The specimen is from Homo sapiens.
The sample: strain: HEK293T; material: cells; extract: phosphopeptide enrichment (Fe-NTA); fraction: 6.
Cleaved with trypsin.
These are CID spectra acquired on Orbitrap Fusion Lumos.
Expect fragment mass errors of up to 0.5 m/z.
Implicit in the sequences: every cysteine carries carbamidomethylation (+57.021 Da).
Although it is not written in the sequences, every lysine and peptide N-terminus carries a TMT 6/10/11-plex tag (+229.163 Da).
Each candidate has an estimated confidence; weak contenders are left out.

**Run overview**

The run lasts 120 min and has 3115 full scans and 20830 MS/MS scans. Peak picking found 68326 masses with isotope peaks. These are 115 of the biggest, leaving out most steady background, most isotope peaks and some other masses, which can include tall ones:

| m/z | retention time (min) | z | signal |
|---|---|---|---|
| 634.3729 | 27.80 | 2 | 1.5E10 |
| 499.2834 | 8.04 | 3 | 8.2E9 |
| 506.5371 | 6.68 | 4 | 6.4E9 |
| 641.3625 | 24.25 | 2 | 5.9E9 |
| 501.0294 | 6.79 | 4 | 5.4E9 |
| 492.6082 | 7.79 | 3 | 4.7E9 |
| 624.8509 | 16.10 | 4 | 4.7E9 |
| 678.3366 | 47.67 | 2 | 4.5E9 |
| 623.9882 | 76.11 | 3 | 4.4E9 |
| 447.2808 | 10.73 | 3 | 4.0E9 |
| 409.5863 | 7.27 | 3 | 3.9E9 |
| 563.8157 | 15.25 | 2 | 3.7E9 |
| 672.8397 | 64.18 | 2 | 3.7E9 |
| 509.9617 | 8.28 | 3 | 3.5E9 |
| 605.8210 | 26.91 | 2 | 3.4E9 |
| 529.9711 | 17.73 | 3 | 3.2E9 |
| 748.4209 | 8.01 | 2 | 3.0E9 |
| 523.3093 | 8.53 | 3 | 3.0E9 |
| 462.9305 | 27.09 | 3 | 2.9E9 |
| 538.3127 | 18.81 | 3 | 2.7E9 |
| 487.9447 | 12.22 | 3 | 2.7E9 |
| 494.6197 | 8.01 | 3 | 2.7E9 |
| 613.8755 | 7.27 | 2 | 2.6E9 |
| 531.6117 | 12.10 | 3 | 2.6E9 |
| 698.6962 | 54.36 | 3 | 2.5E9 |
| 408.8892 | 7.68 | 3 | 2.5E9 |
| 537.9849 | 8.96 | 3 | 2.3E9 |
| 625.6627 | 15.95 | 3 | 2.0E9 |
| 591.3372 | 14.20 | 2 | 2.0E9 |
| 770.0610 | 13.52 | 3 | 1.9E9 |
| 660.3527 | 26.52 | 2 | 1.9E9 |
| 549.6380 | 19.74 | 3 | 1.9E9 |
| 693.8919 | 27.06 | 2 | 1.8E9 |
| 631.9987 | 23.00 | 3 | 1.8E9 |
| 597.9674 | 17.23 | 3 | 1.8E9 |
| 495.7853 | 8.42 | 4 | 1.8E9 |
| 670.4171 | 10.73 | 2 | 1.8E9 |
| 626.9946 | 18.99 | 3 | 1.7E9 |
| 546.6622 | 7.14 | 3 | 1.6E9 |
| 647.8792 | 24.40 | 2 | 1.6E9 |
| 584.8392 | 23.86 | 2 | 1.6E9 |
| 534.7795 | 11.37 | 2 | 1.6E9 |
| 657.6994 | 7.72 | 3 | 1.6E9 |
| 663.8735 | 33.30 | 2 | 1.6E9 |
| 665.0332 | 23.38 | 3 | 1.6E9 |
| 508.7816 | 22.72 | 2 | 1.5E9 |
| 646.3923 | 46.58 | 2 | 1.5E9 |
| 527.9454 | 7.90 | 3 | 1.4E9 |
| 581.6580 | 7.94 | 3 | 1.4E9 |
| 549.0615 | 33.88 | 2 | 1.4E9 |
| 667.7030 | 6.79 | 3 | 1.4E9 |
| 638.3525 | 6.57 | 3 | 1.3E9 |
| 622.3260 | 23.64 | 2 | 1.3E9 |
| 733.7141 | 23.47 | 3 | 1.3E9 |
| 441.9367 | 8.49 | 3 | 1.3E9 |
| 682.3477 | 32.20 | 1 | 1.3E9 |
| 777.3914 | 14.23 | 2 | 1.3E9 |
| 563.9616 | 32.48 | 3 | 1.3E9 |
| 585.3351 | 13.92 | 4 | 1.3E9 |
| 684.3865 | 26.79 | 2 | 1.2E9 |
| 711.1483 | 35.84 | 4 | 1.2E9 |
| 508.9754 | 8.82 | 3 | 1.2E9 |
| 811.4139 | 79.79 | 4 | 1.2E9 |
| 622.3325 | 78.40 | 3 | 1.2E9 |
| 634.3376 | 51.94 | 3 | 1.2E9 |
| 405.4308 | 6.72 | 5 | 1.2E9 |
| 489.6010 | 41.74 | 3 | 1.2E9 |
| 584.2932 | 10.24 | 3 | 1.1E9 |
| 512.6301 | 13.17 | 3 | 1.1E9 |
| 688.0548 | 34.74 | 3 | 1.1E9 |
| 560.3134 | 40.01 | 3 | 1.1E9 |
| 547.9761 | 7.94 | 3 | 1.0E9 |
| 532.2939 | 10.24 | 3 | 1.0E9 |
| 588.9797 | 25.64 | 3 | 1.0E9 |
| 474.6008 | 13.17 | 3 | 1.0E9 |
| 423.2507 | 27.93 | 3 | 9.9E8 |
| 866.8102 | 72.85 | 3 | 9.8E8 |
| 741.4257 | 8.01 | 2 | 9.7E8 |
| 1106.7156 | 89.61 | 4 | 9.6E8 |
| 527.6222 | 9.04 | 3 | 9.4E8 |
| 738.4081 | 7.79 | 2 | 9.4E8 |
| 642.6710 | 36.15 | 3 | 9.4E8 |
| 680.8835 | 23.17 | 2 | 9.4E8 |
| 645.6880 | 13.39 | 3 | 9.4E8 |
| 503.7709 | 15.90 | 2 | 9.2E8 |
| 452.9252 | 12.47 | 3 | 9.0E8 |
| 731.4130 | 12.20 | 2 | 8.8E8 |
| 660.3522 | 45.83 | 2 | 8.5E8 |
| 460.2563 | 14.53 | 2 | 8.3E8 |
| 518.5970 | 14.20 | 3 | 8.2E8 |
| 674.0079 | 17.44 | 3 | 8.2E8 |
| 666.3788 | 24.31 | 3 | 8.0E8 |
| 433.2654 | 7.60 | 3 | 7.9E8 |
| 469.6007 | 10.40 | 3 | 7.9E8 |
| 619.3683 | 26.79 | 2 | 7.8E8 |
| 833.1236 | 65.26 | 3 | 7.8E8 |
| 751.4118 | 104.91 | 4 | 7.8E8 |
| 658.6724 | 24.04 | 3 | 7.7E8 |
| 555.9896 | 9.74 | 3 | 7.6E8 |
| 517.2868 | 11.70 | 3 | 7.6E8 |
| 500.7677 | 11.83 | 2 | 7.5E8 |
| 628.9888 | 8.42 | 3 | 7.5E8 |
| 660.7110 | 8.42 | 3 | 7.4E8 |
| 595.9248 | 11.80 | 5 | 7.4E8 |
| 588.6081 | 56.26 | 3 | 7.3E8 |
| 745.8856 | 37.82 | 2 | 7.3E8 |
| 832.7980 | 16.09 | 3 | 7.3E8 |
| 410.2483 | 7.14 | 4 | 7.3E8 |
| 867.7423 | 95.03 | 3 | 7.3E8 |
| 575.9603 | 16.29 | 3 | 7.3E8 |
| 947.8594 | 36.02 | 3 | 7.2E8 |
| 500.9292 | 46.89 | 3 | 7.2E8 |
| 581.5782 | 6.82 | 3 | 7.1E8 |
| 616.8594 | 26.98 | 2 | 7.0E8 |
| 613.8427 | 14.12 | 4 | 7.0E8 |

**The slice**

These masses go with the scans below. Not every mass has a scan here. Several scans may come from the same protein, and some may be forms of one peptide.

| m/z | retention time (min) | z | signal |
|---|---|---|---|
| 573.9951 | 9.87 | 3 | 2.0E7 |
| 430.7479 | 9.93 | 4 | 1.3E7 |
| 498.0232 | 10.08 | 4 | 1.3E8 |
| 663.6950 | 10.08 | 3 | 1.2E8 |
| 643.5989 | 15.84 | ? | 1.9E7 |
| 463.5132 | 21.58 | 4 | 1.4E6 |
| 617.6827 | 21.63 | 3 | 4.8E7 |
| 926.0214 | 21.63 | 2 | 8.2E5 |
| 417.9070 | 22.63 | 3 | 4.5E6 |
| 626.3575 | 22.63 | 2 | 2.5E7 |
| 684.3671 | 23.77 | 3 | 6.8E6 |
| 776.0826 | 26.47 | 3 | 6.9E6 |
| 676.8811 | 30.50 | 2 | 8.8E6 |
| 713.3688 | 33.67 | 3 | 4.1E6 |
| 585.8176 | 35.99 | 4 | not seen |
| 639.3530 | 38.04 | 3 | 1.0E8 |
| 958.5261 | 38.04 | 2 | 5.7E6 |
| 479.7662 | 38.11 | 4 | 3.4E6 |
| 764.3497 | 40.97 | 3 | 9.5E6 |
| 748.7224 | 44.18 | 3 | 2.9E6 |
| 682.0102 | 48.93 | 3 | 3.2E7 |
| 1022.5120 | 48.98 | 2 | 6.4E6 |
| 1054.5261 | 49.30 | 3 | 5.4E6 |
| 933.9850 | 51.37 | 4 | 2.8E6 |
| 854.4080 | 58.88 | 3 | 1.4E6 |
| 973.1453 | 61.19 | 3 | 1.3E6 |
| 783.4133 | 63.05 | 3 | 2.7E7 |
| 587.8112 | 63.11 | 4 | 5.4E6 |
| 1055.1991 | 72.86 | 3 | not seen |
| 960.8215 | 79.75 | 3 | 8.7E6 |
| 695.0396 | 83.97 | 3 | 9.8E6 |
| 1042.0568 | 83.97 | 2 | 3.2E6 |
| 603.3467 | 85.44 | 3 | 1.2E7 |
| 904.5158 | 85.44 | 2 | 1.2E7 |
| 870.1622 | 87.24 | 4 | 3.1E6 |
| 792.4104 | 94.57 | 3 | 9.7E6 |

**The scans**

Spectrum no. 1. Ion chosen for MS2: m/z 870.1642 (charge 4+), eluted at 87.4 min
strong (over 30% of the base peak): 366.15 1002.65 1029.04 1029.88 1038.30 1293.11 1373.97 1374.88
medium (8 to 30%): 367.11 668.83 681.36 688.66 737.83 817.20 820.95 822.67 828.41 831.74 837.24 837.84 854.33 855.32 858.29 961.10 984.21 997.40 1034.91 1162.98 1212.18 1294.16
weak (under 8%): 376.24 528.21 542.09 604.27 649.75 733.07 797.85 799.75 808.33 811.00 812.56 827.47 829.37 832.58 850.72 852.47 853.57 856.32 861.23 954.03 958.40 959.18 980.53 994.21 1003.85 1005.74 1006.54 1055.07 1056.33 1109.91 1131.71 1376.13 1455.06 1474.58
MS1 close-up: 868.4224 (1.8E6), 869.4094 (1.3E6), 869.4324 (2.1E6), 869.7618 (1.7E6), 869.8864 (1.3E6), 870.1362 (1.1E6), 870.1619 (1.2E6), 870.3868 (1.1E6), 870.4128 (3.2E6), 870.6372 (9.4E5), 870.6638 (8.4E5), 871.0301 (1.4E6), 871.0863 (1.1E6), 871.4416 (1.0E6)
Fragment matches:
376.24: y1
604.27: y3
668.83: y17^3+
681.36: b9^2+
688.66: b10-H3PO4^2+
737.83: b10^2+ or b11-H3PO4^2+
828.41: y5-H2O
837.84: b13-H3PO4^2+
854.33: y14^2+
954.03: y16^2+
958.40: b15^2+
997.40: b25^3+
1002.65: y17^2+
1034.91: b26^3+
1038.30: y26^3+
1474.58: b10
ID: HVMSDS(+79.97)S(+79.97)LDLPTVSGQHPPAADIEDLK
Certainty: 35%
Could also be: HVMS(+79.97)DSS(+79.97)LDLPTVSGQHPPAADIEDLK (prob. 35%); HVMS(+79.97)DS(+79.97)SLDLPTVSGQHPPAADIEDLK (prob. 25%)
These differ only in where the modification sits.

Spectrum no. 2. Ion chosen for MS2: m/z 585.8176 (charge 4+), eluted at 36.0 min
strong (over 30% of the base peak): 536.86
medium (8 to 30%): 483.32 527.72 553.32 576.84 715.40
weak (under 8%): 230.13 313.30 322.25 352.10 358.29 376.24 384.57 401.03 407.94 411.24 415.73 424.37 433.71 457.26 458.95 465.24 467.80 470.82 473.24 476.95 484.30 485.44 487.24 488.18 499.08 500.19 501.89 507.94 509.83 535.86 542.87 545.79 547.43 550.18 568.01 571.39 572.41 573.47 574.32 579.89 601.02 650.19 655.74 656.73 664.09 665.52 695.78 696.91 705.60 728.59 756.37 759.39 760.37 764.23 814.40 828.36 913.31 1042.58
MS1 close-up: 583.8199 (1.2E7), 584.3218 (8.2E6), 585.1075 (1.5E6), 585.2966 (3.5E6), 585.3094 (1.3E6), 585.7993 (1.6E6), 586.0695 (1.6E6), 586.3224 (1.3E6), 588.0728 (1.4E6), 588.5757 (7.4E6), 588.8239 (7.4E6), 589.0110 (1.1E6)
Fragment matches:
376.24: y1
457.26: b6^2+
458.95: y4-H3PO4^2+
487.24: b2
488.18: b2 13C
527.72: y5-H3PO4^2+
536.86: y9-H2O^3+ or b11^3+
553.32: y10-H3PO4^3+
601.02: y6-H3PO4^2+
665.52: y7-H3PO4^2+
715.40: b4
814.40: b5
1042.58: b7
ID: EQVEVVEFHS(+79.97)NKK
Certainty: 99%

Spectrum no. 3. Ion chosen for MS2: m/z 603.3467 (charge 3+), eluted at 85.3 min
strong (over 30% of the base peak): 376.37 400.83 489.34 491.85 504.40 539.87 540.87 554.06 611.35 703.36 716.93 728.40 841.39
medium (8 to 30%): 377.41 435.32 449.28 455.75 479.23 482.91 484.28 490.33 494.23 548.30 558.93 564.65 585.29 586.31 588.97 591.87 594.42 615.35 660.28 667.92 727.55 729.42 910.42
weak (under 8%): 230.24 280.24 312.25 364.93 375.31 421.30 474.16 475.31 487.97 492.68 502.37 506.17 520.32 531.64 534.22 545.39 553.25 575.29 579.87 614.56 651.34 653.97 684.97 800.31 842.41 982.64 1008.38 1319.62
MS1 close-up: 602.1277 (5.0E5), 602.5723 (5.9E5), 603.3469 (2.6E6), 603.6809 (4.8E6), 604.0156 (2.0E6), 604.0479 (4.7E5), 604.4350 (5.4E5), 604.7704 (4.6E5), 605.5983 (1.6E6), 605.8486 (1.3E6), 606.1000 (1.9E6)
Fragment matches:
376.37: y1
377.41: y1 13C
400.83: y5^2+
421.30: b6^2+
435.32: y6-H3PO4^2+
455.75: b7-H3PO4^2+
474.16: a3
475.31: y6-H2O^2+
484.28: y6^2+ or b3-H2O
489.34: y2
490.33: y2 13C
491.85: y7-H3PO4^2+
502.37: b3
504.40: b8-H3PO4^2+
540.87: y7^2+
548.30: y8-H3PO4^2+
553.25: b8^2+
554.06: b9-H3PO4^2+
611.35: b10-H3PO4^2+
615.35: b4
651.34: b10-H2O^2+
653.97: y9^2+
660.28: b10^2+
667.92: b11-H3PO4^2+
703.36: y4
716.93: b11^2+
728.40: b5
729.42: b5 13C
841.39: b6
842.41: b6 13C
910.42: b7-H3PO4
982.64: y7-H3PO4
1008.38: b7
1319.62: b10
ID: NGTLILS(+79.97)PVDIK
Certainty: 99%

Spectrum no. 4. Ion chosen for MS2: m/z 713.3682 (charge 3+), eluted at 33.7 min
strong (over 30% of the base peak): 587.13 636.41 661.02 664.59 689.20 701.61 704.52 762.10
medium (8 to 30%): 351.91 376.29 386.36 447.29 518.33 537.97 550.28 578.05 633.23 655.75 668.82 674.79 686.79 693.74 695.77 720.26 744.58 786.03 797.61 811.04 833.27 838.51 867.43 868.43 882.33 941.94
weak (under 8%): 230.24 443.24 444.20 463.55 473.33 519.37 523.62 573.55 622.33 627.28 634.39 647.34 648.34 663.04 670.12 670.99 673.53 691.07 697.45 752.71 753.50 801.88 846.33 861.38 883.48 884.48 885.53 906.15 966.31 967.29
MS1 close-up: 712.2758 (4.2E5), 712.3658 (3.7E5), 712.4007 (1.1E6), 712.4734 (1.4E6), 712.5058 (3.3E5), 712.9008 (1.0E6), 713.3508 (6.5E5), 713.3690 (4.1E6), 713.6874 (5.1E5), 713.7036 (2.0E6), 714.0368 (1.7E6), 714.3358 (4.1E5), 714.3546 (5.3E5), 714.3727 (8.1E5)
Fragment matches:
351.91: b2^2+
376.29: y1
386.36: b3-H3PO4^2+
447.29: y2
473.33: b5-H3PO4^2+
518.33: y3
519.37: y3 13C
537.97: b6-H3PO4^2+
587.13: b6^2+ or b7-H3PO4^2+
633.23: y4
634.39: y4 13C
636.41: b7^2+
661.02: b8-H3PO4^2+
704.52: b9-H3PO4^2+
720.26: y5
753.50: b9^2+
762.10: b10-H3PO4^2+
797.61: b11-H3PO4^2+
801.88: b10-H2O^2+
811.04: b10^2+
846.33: b11^2+
867.43: y6
868.43: y6 13C
882.33: b12^2+
ID: KDS(+79.97)SSEVFSDAAK
Certainty: 50%
Could also be: KDSSS(+79.97)EVFSDAAK (prob. 30%); KDSS(+79.97)SEVFSDAAK (prob. 20%)
These differ only in where the modification sits.

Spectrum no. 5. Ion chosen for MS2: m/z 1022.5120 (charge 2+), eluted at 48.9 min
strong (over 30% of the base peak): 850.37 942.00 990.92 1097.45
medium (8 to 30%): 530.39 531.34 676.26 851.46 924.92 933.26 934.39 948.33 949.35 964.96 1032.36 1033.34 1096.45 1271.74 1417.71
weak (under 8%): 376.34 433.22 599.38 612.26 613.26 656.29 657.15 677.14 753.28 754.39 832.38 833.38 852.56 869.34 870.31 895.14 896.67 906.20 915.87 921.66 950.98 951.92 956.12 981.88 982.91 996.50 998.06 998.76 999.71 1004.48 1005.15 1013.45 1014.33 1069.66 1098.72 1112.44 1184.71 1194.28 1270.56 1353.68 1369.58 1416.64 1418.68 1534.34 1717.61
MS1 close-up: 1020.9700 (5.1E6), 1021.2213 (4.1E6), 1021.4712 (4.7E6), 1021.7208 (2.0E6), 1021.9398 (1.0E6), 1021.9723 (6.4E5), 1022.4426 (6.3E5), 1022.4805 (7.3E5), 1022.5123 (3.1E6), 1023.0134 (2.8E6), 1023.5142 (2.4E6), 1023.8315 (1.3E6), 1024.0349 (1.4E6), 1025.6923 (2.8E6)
Fragment matches:
376.34: y1
433.22: y2
530.39: y3
599.38: y4-H3PO4
656.29: y5-H3PO4
676.26: b4
677.14: b4 13C
753.28: y6-H3PO4
850.37: y7-H3PO4
933.26: b7
934.39: b7 13C
948.33: y7
949.35: y7 13C
1096.45: b8
1270.56: y11-H3PO4
1416.64: b12-H3PO4
ID: AM(+15.99)LDSGIYPPGS(+79.97)PGK
Certainty: 99%

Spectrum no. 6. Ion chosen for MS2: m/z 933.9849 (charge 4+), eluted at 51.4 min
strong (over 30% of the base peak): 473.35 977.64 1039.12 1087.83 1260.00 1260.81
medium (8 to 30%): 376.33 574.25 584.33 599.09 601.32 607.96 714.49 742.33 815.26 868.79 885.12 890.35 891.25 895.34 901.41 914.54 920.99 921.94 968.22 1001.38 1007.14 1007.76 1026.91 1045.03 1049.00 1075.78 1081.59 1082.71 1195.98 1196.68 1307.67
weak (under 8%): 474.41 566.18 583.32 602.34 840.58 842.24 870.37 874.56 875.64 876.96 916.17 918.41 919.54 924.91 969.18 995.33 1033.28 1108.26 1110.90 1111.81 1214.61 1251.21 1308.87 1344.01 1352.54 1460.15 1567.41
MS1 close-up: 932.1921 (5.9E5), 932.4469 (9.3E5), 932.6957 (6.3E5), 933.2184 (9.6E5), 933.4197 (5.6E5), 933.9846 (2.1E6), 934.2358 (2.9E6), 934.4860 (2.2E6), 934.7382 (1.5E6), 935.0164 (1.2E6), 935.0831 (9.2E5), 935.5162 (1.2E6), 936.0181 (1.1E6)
Fragment matches:
376.33: y1
473.35: y2
474.41: y2 13C
574.25: b3
583.32: y3-H2O
584.33: y3-NH3
601.32: y3
602.34: y3 13C
714.49: y4
1033.28: b15-H2O^2+
1195.98: y18^2+
1260.81: y19^2+
ID: QTDPSTPQQESSKPLGGIQPSS(+79.97)QTIQPK picked at isotope +1
Certainty: 90%

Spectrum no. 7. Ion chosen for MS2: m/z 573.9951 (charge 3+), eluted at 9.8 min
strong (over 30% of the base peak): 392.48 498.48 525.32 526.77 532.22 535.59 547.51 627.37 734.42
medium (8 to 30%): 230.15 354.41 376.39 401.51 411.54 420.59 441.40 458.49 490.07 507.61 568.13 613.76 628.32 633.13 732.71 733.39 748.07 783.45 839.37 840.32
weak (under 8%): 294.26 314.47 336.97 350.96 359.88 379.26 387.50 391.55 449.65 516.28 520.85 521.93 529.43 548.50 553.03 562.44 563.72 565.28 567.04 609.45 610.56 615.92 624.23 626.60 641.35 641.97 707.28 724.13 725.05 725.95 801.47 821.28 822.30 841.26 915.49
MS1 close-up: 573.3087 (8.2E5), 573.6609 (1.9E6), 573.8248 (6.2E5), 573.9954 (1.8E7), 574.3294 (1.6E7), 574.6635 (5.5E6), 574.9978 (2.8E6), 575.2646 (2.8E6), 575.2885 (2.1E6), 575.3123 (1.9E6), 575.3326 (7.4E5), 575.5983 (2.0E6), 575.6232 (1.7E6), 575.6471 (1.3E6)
Fragment matches:
376.39: y1
392.48: b3-H3PO4^2+
420.59: y5^2+
441.40: b3^2+
490.07: y2 or b4^2+
498.48: b5-H3PO4^2+
547.51: b5^2+
568.13: precursor-H2O^3+
615.92: b6^2+
627.37: y3
628.32: y3 13C
783.45: b3-H3PO4
839.37: y5
840.32: y5 13C
ID: KLT(+79.97)PDHNK
Certainty: 99%

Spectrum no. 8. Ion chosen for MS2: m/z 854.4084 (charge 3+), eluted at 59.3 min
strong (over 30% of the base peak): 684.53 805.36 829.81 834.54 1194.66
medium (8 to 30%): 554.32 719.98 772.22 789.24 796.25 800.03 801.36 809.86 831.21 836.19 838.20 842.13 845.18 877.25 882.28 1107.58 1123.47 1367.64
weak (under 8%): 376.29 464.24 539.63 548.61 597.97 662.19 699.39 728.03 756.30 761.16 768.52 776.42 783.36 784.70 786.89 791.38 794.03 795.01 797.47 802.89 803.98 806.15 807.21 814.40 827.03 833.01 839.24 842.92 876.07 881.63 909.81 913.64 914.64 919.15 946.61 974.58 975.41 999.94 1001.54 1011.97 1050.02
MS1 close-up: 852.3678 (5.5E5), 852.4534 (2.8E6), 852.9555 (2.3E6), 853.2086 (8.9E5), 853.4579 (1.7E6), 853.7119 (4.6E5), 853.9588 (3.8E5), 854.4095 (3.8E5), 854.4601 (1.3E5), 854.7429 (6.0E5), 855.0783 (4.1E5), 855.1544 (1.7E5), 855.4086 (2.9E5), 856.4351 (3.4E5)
Fragment matches:
464.24: y4
554.32: y10^2+
684.53: y12^2+
719.98: y13^2+
805.36: y7-NH3
827.03: b13^2+
913.64: b6
1107.58: y10
1123.47: b8
1194.66: b9
1367.64: y12
ID: QLSSTS(+79.97)PLAPYPTSQMVSSDR
Certainty: 45%
Could also be: QLS(+79.97)STSPLAPYPTSQMVSSDR (prob. 20%); QLSS(+79.97)TSPLAPYPTSQMVSSDR (prob. 15%); QLSST(+79.97)SPLAPYPTSQMVSSDR (prob. 10%)
These differ only in where the modification sits.

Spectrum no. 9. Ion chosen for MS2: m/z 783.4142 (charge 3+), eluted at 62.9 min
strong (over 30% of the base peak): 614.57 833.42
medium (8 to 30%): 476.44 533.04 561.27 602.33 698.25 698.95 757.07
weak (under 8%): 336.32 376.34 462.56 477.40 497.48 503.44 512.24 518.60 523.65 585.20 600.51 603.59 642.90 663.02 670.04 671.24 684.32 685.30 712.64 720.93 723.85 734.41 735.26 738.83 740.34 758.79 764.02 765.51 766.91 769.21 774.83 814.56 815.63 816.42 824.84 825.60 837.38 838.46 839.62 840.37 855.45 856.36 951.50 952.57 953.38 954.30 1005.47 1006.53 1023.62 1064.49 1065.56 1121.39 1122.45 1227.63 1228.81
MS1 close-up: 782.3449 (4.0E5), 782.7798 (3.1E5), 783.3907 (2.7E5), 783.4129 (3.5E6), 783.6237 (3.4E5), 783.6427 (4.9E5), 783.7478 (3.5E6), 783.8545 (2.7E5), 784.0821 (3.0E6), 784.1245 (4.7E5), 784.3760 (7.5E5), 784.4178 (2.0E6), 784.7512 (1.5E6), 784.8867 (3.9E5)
Fragment matches:
336.32: y4-H3PO4^2+
376.34: y1
476.44: b6^2+
533.04: b7^2+
561.27: y8^2+
602.33: y3
614.57: b8^2+
642.90: y9^2+
663.02: b9^2+
671.24: y4-H3PO4
685.30: b4
698.25: b10^2+
814.56: b5
824.84: b13-H3PO4^2+
855.45: y6-H3PO4
951.50: b6
953.38: y6
954.30: y6 13C
1023.62: y8-H3PO4
1064.49: b7
1065.56: b7 13C
1121.39: y8
1122.45: y8 13C
1227.63: b8
1228.81: b8 13C
ID: LTIQEHLYPAPSS(+79.97)PEK
Certainty: 98%

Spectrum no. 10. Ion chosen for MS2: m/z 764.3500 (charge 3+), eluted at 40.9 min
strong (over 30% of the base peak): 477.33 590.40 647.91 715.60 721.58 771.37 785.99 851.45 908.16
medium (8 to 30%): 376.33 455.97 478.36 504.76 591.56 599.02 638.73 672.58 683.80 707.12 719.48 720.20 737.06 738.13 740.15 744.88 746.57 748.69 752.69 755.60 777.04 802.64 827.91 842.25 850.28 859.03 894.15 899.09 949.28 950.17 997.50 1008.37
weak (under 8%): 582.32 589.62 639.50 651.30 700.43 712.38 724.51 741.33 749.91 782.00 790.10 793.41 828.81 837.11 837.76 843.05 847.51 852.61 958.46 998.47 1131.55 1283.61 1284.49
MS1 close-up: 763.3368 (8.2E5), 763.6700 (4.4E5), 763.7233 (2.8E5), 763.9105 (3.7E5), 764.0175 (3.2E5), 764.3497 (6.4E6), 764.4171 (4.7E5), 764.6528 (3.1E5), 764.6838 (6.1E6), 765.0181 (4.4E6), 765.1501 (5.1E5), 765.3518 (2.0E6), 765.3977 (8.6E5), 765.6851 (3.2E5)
Fragment matches:
376.33: y1
455.97: b7-H3PO4^2+
477.33: y2
478.36: y2 13C
504.76: b7^2+
582.32: b3
590.40: y3
591.56: y3 13C
599.02: b10-H3PO4^2+
638.73: b10-H2O^2+
647.91: b10^2+
651.30: b4-H3PO4
672.58: b11-H3PO4^2+
712.38: b11-H2O^2+
719.48: y11-H2O^2+
721.58: y4 or b11^2+
737.06: b12-H3PO4^2+
777.04: b12-H2O^2+
785.99: b12^2+
802.64: b13-H3PO4^2+
850.28: y5
851.45: b13^2+
859.03: b14-H3PO4^2+
899.09: b14-H2O^2+
908.16: b14^2+
958.46: b15^2+
997.50: y6
998.47: y6 13C
1008.37: b7
1283.61: y9
1284.49: y9 13C
ID: SQHS(+79.97)SGN(+0.98)GNDFEMITK
Certainty: 85%
Could also be: anything else (prob. 15%)

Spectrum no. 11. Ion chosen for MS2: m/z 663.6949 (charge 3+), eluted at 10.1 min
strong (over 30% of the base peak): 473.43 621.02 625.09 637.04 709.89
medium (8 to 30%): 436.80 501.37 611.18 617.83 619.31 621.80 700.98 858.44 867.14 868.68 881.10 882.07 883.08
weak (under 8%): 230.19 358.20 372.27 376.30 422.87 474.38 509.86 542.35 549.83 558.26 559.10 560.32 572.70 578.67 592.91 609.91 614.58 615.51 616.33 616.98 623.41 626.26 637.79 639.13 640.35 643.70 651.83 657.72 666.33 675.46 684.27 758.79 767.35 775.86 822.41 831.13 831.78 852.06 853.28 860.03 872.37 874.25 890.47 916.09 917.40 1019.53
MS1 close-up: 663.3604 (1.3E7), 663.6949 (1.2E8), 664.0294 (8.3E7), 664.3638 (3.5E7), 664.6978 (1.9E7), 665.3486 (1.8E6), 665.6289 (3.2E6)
Fragment matches:
376.30: y1
436.80: b3^2+
473.43: y2
474.38: y2 13C
501.37: b4^2+
542.35: y3-H3PO4
558.26: b5^2+
675.46: b7^2+
709.89: b8-H3PO4^2+
890.47: y6-H3PO4
1019.53: y7-H3PO4
ID: RKEENFSS(+79.97)PK
Certainty: 90%
Could also be: RKEENFS(+79.97)SPK (prob. 5%)
These differ only in where the modification sits.

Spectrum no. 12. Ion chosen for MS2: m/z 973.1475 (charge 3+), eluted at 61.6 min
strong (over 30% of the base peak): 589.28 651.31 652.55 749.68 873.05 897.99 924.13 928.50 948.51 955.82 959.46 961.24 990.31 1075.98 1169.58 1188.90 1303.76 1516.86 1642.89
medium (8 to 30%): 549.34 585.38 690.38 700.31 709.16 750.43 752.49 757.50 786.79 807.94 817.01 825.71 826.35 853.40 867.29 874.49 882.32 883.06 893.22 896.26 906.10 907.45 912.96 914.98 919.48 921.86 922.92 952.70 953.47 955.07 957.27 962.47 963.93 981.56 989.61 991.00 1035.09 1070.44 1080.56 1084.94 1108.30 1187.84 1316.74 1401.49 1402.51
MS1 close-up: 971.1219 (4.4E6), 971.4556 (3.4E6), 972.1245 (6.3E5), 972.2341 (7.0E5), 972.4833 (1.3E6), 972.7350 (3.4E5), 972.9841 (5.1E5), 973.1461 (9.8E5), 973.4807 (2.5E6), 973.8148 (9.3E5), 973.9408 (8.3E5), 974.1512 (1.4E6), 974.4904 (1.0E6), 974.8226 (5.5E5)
Fragment matches:
585.38: b5-H2O or b11^2+
589.28: y12^2+
651.31: y6
690.38: b6
752.49: y7 or y16-H3PO4^2+
874.49: b8
896.26: y9
919.48: b17^2+ or b18-H3PO4^2+
924.13: y18^2+
953.47: b9-H2O
991.00: b20-H3PO4^2+
1070.44: b10
1080.56: y11
1084.94: b22-H3PO4^2+
1169.58: b11
1316.74: b12
1401.49: y14
1516.86: b14
1642.89: b16-H3PO4
ID: AGGTSSPSPVVFTVGS(+79.97)PPSGSTPPQGPR
Certainty: 90%

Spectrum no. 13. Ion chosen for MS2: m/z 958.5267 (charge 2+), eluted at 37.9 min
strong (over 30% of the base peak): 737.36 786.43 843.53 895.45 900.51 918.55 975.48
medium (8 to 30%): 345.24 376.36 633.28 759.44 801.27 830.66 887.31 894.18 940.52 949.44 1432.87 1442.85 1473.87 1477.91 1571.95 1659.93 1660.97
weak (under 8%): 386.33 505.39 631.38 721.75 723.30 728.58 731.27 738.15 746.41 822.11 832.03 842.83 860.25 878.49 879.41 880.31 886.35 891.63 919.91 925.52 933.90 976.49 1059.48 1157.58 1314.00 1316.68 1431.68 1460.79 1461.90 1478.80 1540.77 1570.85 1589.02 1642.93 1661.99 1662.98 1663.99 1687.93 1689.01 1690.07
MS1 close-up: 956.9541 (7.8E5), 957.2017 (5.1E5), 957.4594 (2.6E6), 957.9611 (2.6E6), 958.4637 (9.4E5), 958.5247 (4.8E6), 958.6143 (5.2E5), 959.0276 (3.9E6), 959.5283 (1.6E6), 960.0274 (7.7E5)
Fragment matches:
345.24: b1
376.36: y1
505.39: y2
633.28: y3
728.58: y4-H2O
737.36: y9-H3PO4^2+
746.41: y4
759.44: b3
786.43: y9^2+
843.53: y5
878.49: a4
949.44: precursor-H2O^2+
975.48: b5-H3PO4
976.49: b5-H3PO4 13C
1059.48: y7-H3PO4
1157.58: y7
1314.00: b8-H3PO4
1442.85: b9-H3PO4
1473.87: y9-H3PO4
1540.77: b9
1571.95: y9
ID: DGKFS(+79.97)PIQEK
Certainty: 99%

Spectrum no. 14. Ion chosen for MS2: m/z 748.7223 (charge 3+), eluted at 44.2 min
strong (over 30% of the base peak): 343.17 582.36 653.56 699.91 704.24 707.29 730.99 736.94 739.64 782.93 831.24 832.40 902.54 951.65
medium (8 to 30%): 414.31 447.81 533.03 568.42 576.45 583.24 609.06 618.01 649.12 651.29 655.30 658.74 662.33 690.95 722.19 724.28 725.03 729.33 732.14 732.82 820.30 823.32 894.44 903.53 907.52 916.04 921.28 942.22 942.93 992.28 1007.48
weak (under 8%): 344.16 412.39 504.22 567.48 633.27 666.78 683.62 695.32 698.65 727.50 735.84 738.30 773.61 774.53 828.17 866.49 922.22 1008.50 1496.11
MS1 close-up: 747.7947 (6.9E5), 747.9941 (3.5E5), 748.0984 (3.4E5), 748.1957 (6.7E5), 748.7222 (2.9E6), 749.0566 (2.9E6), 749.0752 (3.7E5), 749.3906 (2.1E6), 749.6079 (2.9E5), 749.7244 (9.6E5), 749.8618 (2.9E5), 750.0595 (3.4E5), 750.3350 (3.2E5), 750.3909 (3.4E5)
Fragment matches:
343.17: y3
414.31: y4
447.81: y10-H3PO4^2+ or b8^2+
504.22: b9^2+
533.03: b10^2+
567.48: b11-H2O^2+
568.42: b4
576.45: b11^2+
582.36: y6
583.24: y6 13C
618.01: b12-H2O^2+
651.29: y7-H3PO4
653.56: b13-H2O^2+
655.30: b5
662.33: b13^2+ or y15-H3PO4^2+
666.78: y14-H2O^2+
722.19: y8-H3PO4
724.28: a6
739.64: b15-H2O^2+
782.93: b16-H3PO4^2+
820.30: y8
823.32: b7 or y9-H3PO4
832.40: b16^2+
894.44: b8 or y10-H3PO4
902.54: b19-H3PO4^2+
916.04: b18^2+
921.28: y9
922.22: y9 13C
951.65: b19^2+
992.28: y10
1007.48: b9
1008.50: b9 13C
ID: APVASPAALGSTATAS(+79.97)PAAPAR
Certainty: 95%

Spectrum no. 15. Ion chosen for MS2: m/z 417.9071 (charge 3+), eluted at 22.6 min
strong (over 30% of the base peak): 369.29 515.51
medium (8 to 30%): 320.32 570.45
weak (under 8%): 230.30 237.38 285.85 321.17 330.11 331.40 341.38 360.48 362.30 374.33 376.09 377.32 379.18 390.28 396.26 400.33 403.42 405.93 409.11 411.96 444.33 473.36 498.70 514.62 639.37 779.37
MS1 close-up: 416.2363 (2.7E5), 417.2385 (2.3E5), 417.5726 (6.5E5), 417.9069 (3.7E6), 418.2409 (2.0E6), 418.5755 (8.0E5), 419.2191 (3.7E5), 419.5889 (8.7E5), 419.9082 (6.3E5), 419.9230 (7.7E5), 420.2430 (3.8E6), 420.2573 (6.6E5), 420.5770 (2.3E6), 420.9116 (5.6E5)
Fragment matches:
237.38: y2^2+
320.32: y4-H3PO4^2+
369.29: y4^2+
444.33: b2
473.36: y2
515.51: b3
ID: TLAPS(+79.97)PK
Certainty: 99%

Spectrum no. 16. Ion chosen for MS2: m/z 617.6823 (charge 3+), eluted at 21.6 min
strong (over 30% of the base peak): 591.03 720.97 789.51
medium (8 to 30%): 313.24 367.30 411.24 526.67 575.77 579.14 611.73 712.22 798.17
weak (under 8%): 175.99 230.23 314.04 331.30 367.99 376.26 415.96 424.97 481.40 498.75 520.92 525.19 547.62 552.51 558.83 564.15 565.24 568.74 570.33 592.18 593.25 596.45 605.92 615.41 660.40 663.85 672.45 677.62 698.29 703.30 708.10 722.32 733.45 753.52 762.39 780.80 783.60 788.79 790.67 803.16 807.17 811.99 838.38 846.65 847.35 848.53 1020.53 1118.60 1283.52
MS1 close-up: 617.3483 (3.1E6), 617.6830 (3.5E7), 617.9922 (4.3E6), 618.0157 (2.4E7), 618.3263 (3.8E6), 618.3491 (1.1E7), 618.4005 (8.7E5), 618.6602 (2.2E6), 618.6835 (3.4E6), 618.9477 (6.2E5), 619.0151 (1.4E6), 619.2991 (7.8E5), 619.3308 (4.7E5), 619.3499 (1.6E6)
Fragment matches:
367.30: y2^2+
411.24: b1
611.73: precursor-H2O^3+
615.41: y7^2+
672.45: y8^2+
712.22: y9-H2O^2+
720.97: y9^2+
733.45: y2
1020.53: b8-H3PO4
1118.60: b8
ID: T(+79.97)PNGPNIDKK
Certainty: 99%

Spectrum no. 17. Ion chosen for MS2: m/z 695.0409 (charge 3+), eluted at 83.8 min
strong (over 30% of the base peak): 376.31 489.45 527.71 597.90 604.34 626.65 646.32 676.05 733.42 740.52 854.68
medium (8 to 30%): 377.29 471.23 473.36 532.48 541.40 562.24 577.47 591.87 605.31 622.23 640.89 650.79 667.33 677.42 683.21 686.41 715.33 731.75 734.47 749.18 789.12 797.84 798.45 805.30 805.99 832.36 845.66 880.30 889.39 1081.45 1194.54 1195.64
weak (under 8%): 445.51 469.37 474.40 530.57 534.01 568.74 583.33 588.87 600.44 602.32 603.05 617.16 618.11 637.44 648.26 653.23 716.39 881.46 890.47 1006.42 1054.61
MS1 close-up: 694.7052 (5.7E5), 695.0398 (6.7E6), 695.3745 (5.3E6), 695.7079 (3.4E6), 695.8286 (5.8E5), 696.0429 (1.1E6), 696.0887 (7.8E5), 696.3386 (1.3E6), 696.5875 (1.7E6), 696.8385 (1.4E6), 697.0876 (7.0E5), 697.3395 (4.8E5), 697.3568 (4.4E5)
Fragment matches:
376.31: y1
377.29: y1 13C
445.51: y6^2+
471.23: b2
489.45: y2
530.57: y8^2+
532.48: b8-H2O^2+
541.40: b8^2+
577.47: b10-H3PO4^2+
588.87: b9-H2O^2+
597.90: b9^2+
602.32: y10^2+
604.34: y3
605.31: y3 13C
626.65: b10^2+
676.05: b11^2+
733.42: y4
734.47: y4 13C
740.52: b12^2+
749.18: b13-H3PO4^2+
789.12: b13-H2O^2+
797.84: b13^2+ or y13-H2O^2+
805.30: b14-H3PO4^2+
832.36: y5
845.66: b14-H2O^2+
854.68: b14^2+
880.30: b5
881.46: b5 13C
889.39: y6
890.47: y6 13C
1006.42: b7-H2O
1081.45: b8
1194.54: b9
1195.64: b9 13C
ID: QLS(+79.97)LEGSGLGVEDLK
Certainty: 98%

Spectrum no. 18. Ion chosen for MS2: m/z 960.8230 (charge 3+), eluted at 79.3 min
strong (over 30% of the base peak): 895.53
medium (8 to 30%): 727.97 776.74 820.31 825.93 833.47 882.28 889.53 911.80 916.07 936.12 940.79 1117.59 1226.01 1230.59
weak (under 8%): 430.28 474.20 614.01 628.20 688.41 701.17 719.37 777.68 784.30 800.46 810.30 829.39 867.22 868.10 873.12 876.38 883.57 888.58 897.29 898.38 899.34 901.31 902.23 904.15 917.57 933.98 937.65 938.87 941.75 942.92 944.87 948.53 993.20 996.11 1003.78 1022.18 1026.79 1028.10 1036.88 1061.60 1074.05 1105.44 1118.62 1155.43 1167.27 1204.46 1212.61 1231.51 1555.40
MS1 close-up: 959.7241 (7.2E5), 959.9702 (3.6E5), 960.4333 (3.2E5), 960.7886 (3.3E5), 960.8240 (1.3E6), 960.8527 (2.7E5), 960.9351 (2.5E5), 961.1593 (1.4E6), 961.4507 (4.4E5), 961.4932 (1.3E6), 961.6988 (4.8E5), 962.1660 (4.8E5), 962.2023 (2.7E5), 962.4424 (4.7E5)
Fragment matches:
474.20: b2
688.41: y5-H2O
701.17: b5-H3PO4
719.37: b9-H3PO4^2+
776.74: b10-H3PO4^2+
800.46: b6-H3PO4
820.31: y7
825.93: b10^2+
833.47: b11-H3PO4^2+
882.28: b11^2+ or b12-H3PO4^2+
1117.59: y10
1118.62: y10 13C
1230.59: y11
1231.51: y11 13C
ID: EDS(+79.97)ASVKS(+79.97)LDLPSIGGSSVGK
Certainty: 60%
Could also be: EDSAS(+79.97)VKS(+79.97)LDLPSIGGSSVGK (prob. 40%)
These differ only in where the modification sits.

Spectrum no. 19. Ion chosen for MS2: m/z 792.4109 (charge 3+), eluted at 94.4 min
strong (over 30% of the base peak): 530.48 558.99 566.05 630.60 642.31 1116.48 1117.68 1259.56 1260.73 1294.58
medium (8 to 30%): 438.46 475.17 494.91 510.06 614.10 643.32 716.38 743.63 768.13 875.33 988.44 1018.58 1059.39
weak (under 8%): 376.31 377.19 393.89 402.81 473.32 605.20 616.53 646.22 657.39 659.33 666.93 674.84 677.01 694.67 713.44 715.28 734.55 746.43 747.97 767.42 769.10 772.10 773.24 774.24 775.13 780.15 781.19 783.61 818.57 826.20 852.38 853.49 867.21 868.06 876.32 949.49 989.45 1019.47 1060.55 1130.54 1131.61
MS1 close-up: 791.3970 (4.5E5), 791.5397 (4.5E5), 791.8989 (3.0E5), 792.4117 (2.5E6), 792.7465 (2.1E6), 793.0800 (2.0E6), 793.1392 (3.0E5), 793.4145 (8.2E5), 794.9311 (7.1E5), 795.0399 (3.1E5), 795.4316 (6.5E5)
Fragment matches:
494.91: b8^2+
510.06: y10-H3PO4^2+ or y9^2+
558.99: y10^2+
566.05: b10^2+
630.60: b11^2+
642.31: y6
643.32: y6 13C
646.22: b4
713.44: b13-H3PO4^2+
715.28: b5-H2O
818.57: b15-H3PO4^2+
875.33: b7
876.32: b7 13C
988.44: b8
989.45: b8 13C
1018.58: y10-H3PO4
1059.39: b9
1060.55: b9 13C
1116.48: y10
1117.68: y10 13C
1130.54: b10
1259.56: b11
1260.73: b11 13C
ID: DVMASAALAAEPS(+79.97)PLPGSLIR
Certainty: 99%

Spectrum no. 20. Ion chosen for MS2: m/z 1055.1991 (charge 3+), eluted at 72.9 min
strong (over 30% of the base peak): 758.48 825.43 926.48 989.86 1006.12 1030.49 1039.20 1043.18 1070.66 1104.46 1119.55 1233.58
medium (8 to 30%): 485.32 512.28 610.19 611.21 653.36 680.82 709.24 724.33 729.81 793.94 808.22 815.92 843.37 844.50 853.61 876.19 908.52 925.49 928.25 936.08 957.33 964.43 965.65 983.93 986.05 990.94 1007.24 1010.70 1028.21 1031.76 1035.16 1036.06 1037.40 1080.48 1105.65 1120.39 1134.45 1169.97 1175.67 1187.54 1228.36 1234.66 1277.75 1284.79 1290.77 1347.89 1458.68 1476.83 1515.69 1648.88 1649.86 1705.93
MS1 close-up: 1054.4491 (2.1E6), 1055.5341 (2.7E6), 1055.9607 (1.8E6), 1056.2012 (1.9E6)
Fragment matches:
485.32: b3
512.28: y6-H3PO4 or b9^2+
610.19: y6
611.21: y6 13C
653.36: b5
680.82: y16-H3PO4^2+
709.24: y7
724.33: b6
729.81: y16^2+
758.48: y17^2+
793.94: y18^2+
808.22: y8
815.92: b16-H2O^2+
825.43: b7
844.50: y19^2+ or b17-H2O^2+
853.61: b17^2+
908.52: b8-H2O
926.48: b8
965.65: y21^2+
1030.49: b21^2+
1080.48: b10
1104.46: y12
1105.65: y12 13C
1119.55: y25^2+
1169.97: y26^2+
1228.36: b26^2+
1277.75: b27^2+
1347.89: y31-H3PO4^2+ or b13
1458.68: y16
1476.83: b14
1515.69: y17
1648.88: b16
1649.86: b16 13C
1705.93: b17
ID: AALPAATTPGPGLETAGPADAPAGAVVGGGS(+79.97)PR
Certainty: 99%

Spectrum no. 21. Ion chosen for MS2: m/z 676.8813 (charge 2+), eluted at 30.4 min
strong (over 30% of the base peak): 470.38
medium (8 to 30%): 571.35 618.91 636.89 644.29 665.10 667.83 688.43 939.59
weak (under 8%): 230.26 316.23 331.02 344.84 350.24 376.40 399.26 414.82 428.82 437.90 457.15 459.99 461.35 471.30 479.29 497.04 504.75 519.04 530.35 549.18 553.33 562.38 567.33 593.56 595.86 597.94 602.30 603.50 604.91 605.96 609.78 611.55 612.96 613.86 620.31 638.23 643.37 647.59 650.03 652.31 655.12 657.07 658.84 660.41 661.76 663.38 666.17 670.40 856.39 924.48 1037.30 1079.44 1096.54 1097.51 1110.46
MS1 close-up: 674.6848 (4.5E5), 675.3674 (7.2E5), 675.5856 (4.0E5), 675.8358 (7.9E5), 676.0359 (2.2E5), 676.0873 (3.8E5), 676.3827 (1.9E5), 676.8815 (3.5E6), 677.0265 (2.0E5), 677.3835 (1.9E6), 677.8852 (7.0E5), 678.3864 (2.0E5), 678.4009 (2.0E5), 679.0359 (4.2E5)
Fragment matches:
316.23: y3
331.02: b1
399.26: y4-H3PO4
470.38: b5-H3PO4^2+ or y5-H3PO4
479.29: y4-H2O
562.38: b7-H3PO4^2+
567.33: y6-H3PO4
660.41: a2
665.10: y6
666.17: y6 13C
667.83: precursor-H2O^2+
688.43: b2
924.48: y7-H3PO4
939.59: b5-H3PO4
ID: TKPAT(+79.97)PSL
Certainty: 80%
Could also be: TKPATPS(+79.97)L (prob. 15%)
These differ only in where the modification sits.

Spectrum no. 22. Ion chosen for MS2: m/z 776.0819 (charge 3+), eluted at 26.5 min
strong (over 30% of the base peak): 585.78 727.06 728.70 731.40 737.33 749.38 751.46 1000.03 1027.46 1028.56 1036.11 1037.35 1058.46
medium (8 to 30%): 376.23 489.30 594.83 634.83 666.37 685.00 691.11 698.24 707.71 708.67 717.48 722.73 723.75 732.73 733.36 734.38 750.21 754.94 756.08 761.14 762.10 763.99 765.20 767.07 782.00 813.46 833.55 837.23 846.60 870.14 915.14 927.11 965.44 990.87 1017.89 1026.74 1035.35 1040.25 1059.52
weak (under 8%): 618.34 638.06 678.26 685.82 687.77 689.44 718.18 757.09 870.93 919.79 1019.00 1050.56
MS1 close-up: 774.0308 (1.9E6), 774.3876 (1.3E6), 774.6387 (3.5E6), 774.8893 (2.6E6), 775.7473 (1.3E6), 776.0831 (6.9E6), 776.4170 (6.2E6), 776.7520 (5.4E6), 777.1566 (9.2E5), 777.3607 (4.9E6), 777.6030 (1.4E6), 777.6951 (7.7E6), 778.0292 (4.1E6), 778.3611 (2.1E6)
Fragment matches:
489.30: y2
585.78: b6-H3PO4^2+
689.44: y4
698.24: b8-H3PO4^2+
708.67: y9^2+
763.99: b4
870.14: b12-H3PO4^2+
915.14: y12^2+
919.79: b12^2+
965.44: y13^2+
1058.46: y8
1059.52: y8 13C
ID: S(+79.97)THEFKPQSGAEIK
Certainty: 70%
Could also be: ST(+79.97)HEFKPQSGAEIK (prob. 30%)
These differ only in where the modification sits.

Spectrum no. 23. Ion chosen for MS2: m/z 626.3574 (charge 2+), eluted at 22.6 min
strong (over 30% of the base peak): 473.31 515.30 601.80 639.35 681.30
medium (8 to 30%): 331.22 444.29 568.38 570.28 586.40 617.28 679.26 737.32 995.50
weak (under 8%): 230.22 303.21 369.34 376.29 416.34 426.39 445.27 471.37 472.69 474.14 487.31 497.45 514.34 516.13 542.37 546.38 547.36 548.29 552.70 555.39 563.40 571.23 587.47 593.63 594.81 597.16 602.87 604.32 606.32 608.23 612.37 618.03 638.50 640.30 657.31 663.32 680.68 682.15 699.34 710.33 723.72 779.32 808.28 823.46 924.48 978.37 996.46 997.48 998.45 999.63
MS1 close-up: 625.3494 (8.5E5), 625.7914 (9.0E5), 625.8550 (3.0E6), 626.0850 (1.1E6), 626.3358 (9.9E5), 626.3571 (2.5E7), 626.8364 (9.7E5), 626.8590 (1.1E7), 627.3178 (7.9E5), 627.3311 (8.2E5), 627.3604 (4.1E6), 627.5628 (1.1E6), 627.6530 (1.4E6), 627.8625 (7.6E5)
The same neutral mass as scan 15, in a different charge state and at about the same time. Shared peaks include that scan's b2, b3, y2 and y4^2+.
Fragment matches:
303.21: a1
331.22: b1
369.34: y4^2+
376.29: y1
416.34: a2
426.39: b2-H2O
444.29: b2
445.27: b2 13C
473.31: y2
474.14: y2 13C
487.31: a3
497.45: b3-H2O
515.30: b3
516.13: b3 13C
542.37: y3-H3PO4
612.37: b4
617.28: precursor-H2O^2+
639.35: y4-H3PO4
640.30: y3
681.30: b5-H3PO4
682.15: b5-H3PO4 13C
710.33: y5-H3PO4
737.32: y4
779.32: b5
823.46: y6-H3PO4
ID: TLAPS(+79.97)PK
Certainty: 99%

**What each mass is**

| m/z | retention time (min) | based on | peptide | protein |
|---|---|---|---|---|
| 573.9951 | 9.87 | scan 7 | KLT(+79.97)PDHNK | FSAF1 |
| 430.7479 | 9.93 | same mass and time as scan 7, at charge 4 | KLT(+79.97)PDHNK | FSAF1 |
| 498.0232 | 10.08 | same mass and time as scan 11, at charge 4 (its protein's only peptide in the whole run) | RKEENFSS(+79.97)PK (site uncertain) | SMC6 (rests on one peptide) |
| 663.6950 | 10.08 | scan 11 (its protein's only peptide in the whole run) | RKEENFSS(+79.97)PK (site uncertain) | SMC6 (rests on one peptide) |
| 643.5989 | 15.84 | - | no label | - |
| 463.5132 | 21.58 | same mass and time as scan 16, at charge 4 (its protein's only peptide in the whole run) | T(+79.97)PNGPNIDKK | HSPH1 (rests on one peptide) |
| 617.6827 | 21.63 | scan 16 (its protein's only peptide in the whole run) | T(+79.97)PNGPNIDKK | HSPH1 (rests on one peptide) |
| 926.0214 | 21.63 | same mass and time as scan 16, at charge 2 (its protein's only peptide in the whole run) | T(+79.97)PNGPNIDKK | HSPH1 (rests on one peptide) |
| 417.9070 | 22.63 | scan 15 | TLAPS(+79.97)PK | BUB1 |
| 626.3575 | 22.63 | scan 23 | TLAPS(+79.97)PK | BUB1 |
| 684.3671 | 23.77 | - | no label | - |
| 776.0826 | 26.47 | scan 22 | S(+79.97)THEFKPQSGAEIK (site uncertain) | BUB1 |
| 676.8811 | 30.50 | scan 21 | TKPAT(+79.97)PSL (site uncertain) | BICD2 |
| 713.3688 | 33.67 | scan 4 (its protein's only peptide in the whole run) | KDS(+79.97)SSEVFSDAAK (site uncertain) | ARHGAP21 (rests on one peptide) |
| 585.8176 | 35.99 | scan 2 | EQVEVVEFHS(+79.97)NKK | FSAF1 |
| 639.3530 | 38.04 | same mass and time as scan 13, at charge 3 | DGKFS(+79.97)PIQEK | BUB1 |
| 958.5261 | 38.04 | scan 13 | DGKFS(+79.97)PIQEK | BUB1 |
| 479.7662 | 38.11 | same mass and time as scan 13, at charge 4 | DGKFS(+79.97)PIQEK | BUB1 |
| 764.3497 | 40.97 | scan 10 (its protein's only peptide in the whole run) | SQHS(+79.97)SGN(+0.98)GNDFEMITK | SEC62 (rests on one peptide) |
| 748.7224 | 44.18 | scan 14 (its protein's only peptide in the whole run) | APVASPAALGSTATAS(+79.97)PAAPAR | ZNF574 (rests on one peptide) |
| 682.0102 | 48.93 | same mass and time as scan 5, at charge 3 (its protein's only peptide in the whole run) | AM(+15.99)LDSGIYPPGS(+79.97)PGK | SNAPIN (rests on one peptide) |
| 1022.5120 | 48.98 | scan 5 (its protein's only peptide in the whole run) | AM(+15.99)LDSGIYPPGS(+79.97)PGK | SNAPIN (rests on one peptide) |
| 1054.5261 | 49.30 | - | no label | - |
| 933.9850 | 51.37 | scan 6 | QTDPSTPQQESSKPLGGIQPSS(+79.97)QTIQPK picked at isotope +1 | - |
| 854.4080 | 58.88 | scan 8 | QLSSTS(+79.97)PLAPYPTSQMVSSDR (site uncertain) | CRTC3 |
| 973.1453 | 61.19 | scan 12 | AGGTSSPSPVVFTVGS(+79.97)PPSGSTPPQGPR | ULK1 |
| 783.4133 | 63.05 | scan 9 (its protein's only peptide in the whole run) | LTIQEHLYPAPSS(+79.97)PEK | FAM171A1 (rests on one peptide) |
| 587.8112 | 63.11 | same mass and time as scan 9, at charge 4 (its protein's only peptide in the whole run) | LTIQEHLYPAPSS(+79.97)PEK | FAM171A1 (rests on one peptide) |
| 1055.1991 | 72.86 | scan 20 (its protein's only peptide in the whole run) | AALPAATTPGPGLETAGPADAPAGAVVGGGS(+79.97)PR | DBP (rests on one peptide) |
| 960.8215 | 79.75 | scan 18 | EDS(+79.97)ASVKS(+79.97)LDLPSIGGSSVGK (site uncertain) | SYNRG |
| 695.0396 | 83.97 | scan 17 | QLS(+79.97)LEGSGLGVEDLK | SYNRG |
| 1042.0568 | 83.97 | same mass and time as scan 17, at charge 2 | QLS(+79.97)LEGSGLGVEDLK | SYNRG |
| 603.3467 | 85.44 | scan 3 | NGTLILS(+79.97)PVDIK | FSAF1 |
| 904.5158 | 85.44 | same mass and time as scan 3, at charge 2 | NGTLILS(+79.97)PVDIK | FSAF1 |
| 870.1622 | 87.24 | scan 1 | HVMSDS(+79.97)S(+79.97)LDLPTVSGQHPPAADIEDLK (site uncertain) | SYNRG |
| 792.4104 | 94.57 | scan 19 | DVMASAALAAEPS(+79.97)PLPGSLIR | FSAF1 |

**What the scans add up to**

- Scans 1, 17 and 18: 3 peptides of Synergin gamma (SYNRG, Q9UMZ2). These scans cover residues 750-764, 805-825 and 849-875 of its 1314 residues.
- Scans 2, 3, 7 and 19: 4 peptides of 40S small subunit processome assembly factor 1 (FSAF1, Q8NDD1). These scans cover residues 61-81, 126-138, 140-147 and 273-284 of its 293 residues.
- Scans 13, 15, 22 and 23: 3 peptides of Mitotic checkpoint serine/threonine-protein kinase BUB1 (BUB1, O43683). These scans cover residues 411-424, 589-595 and 651-660 of its 1085 residues.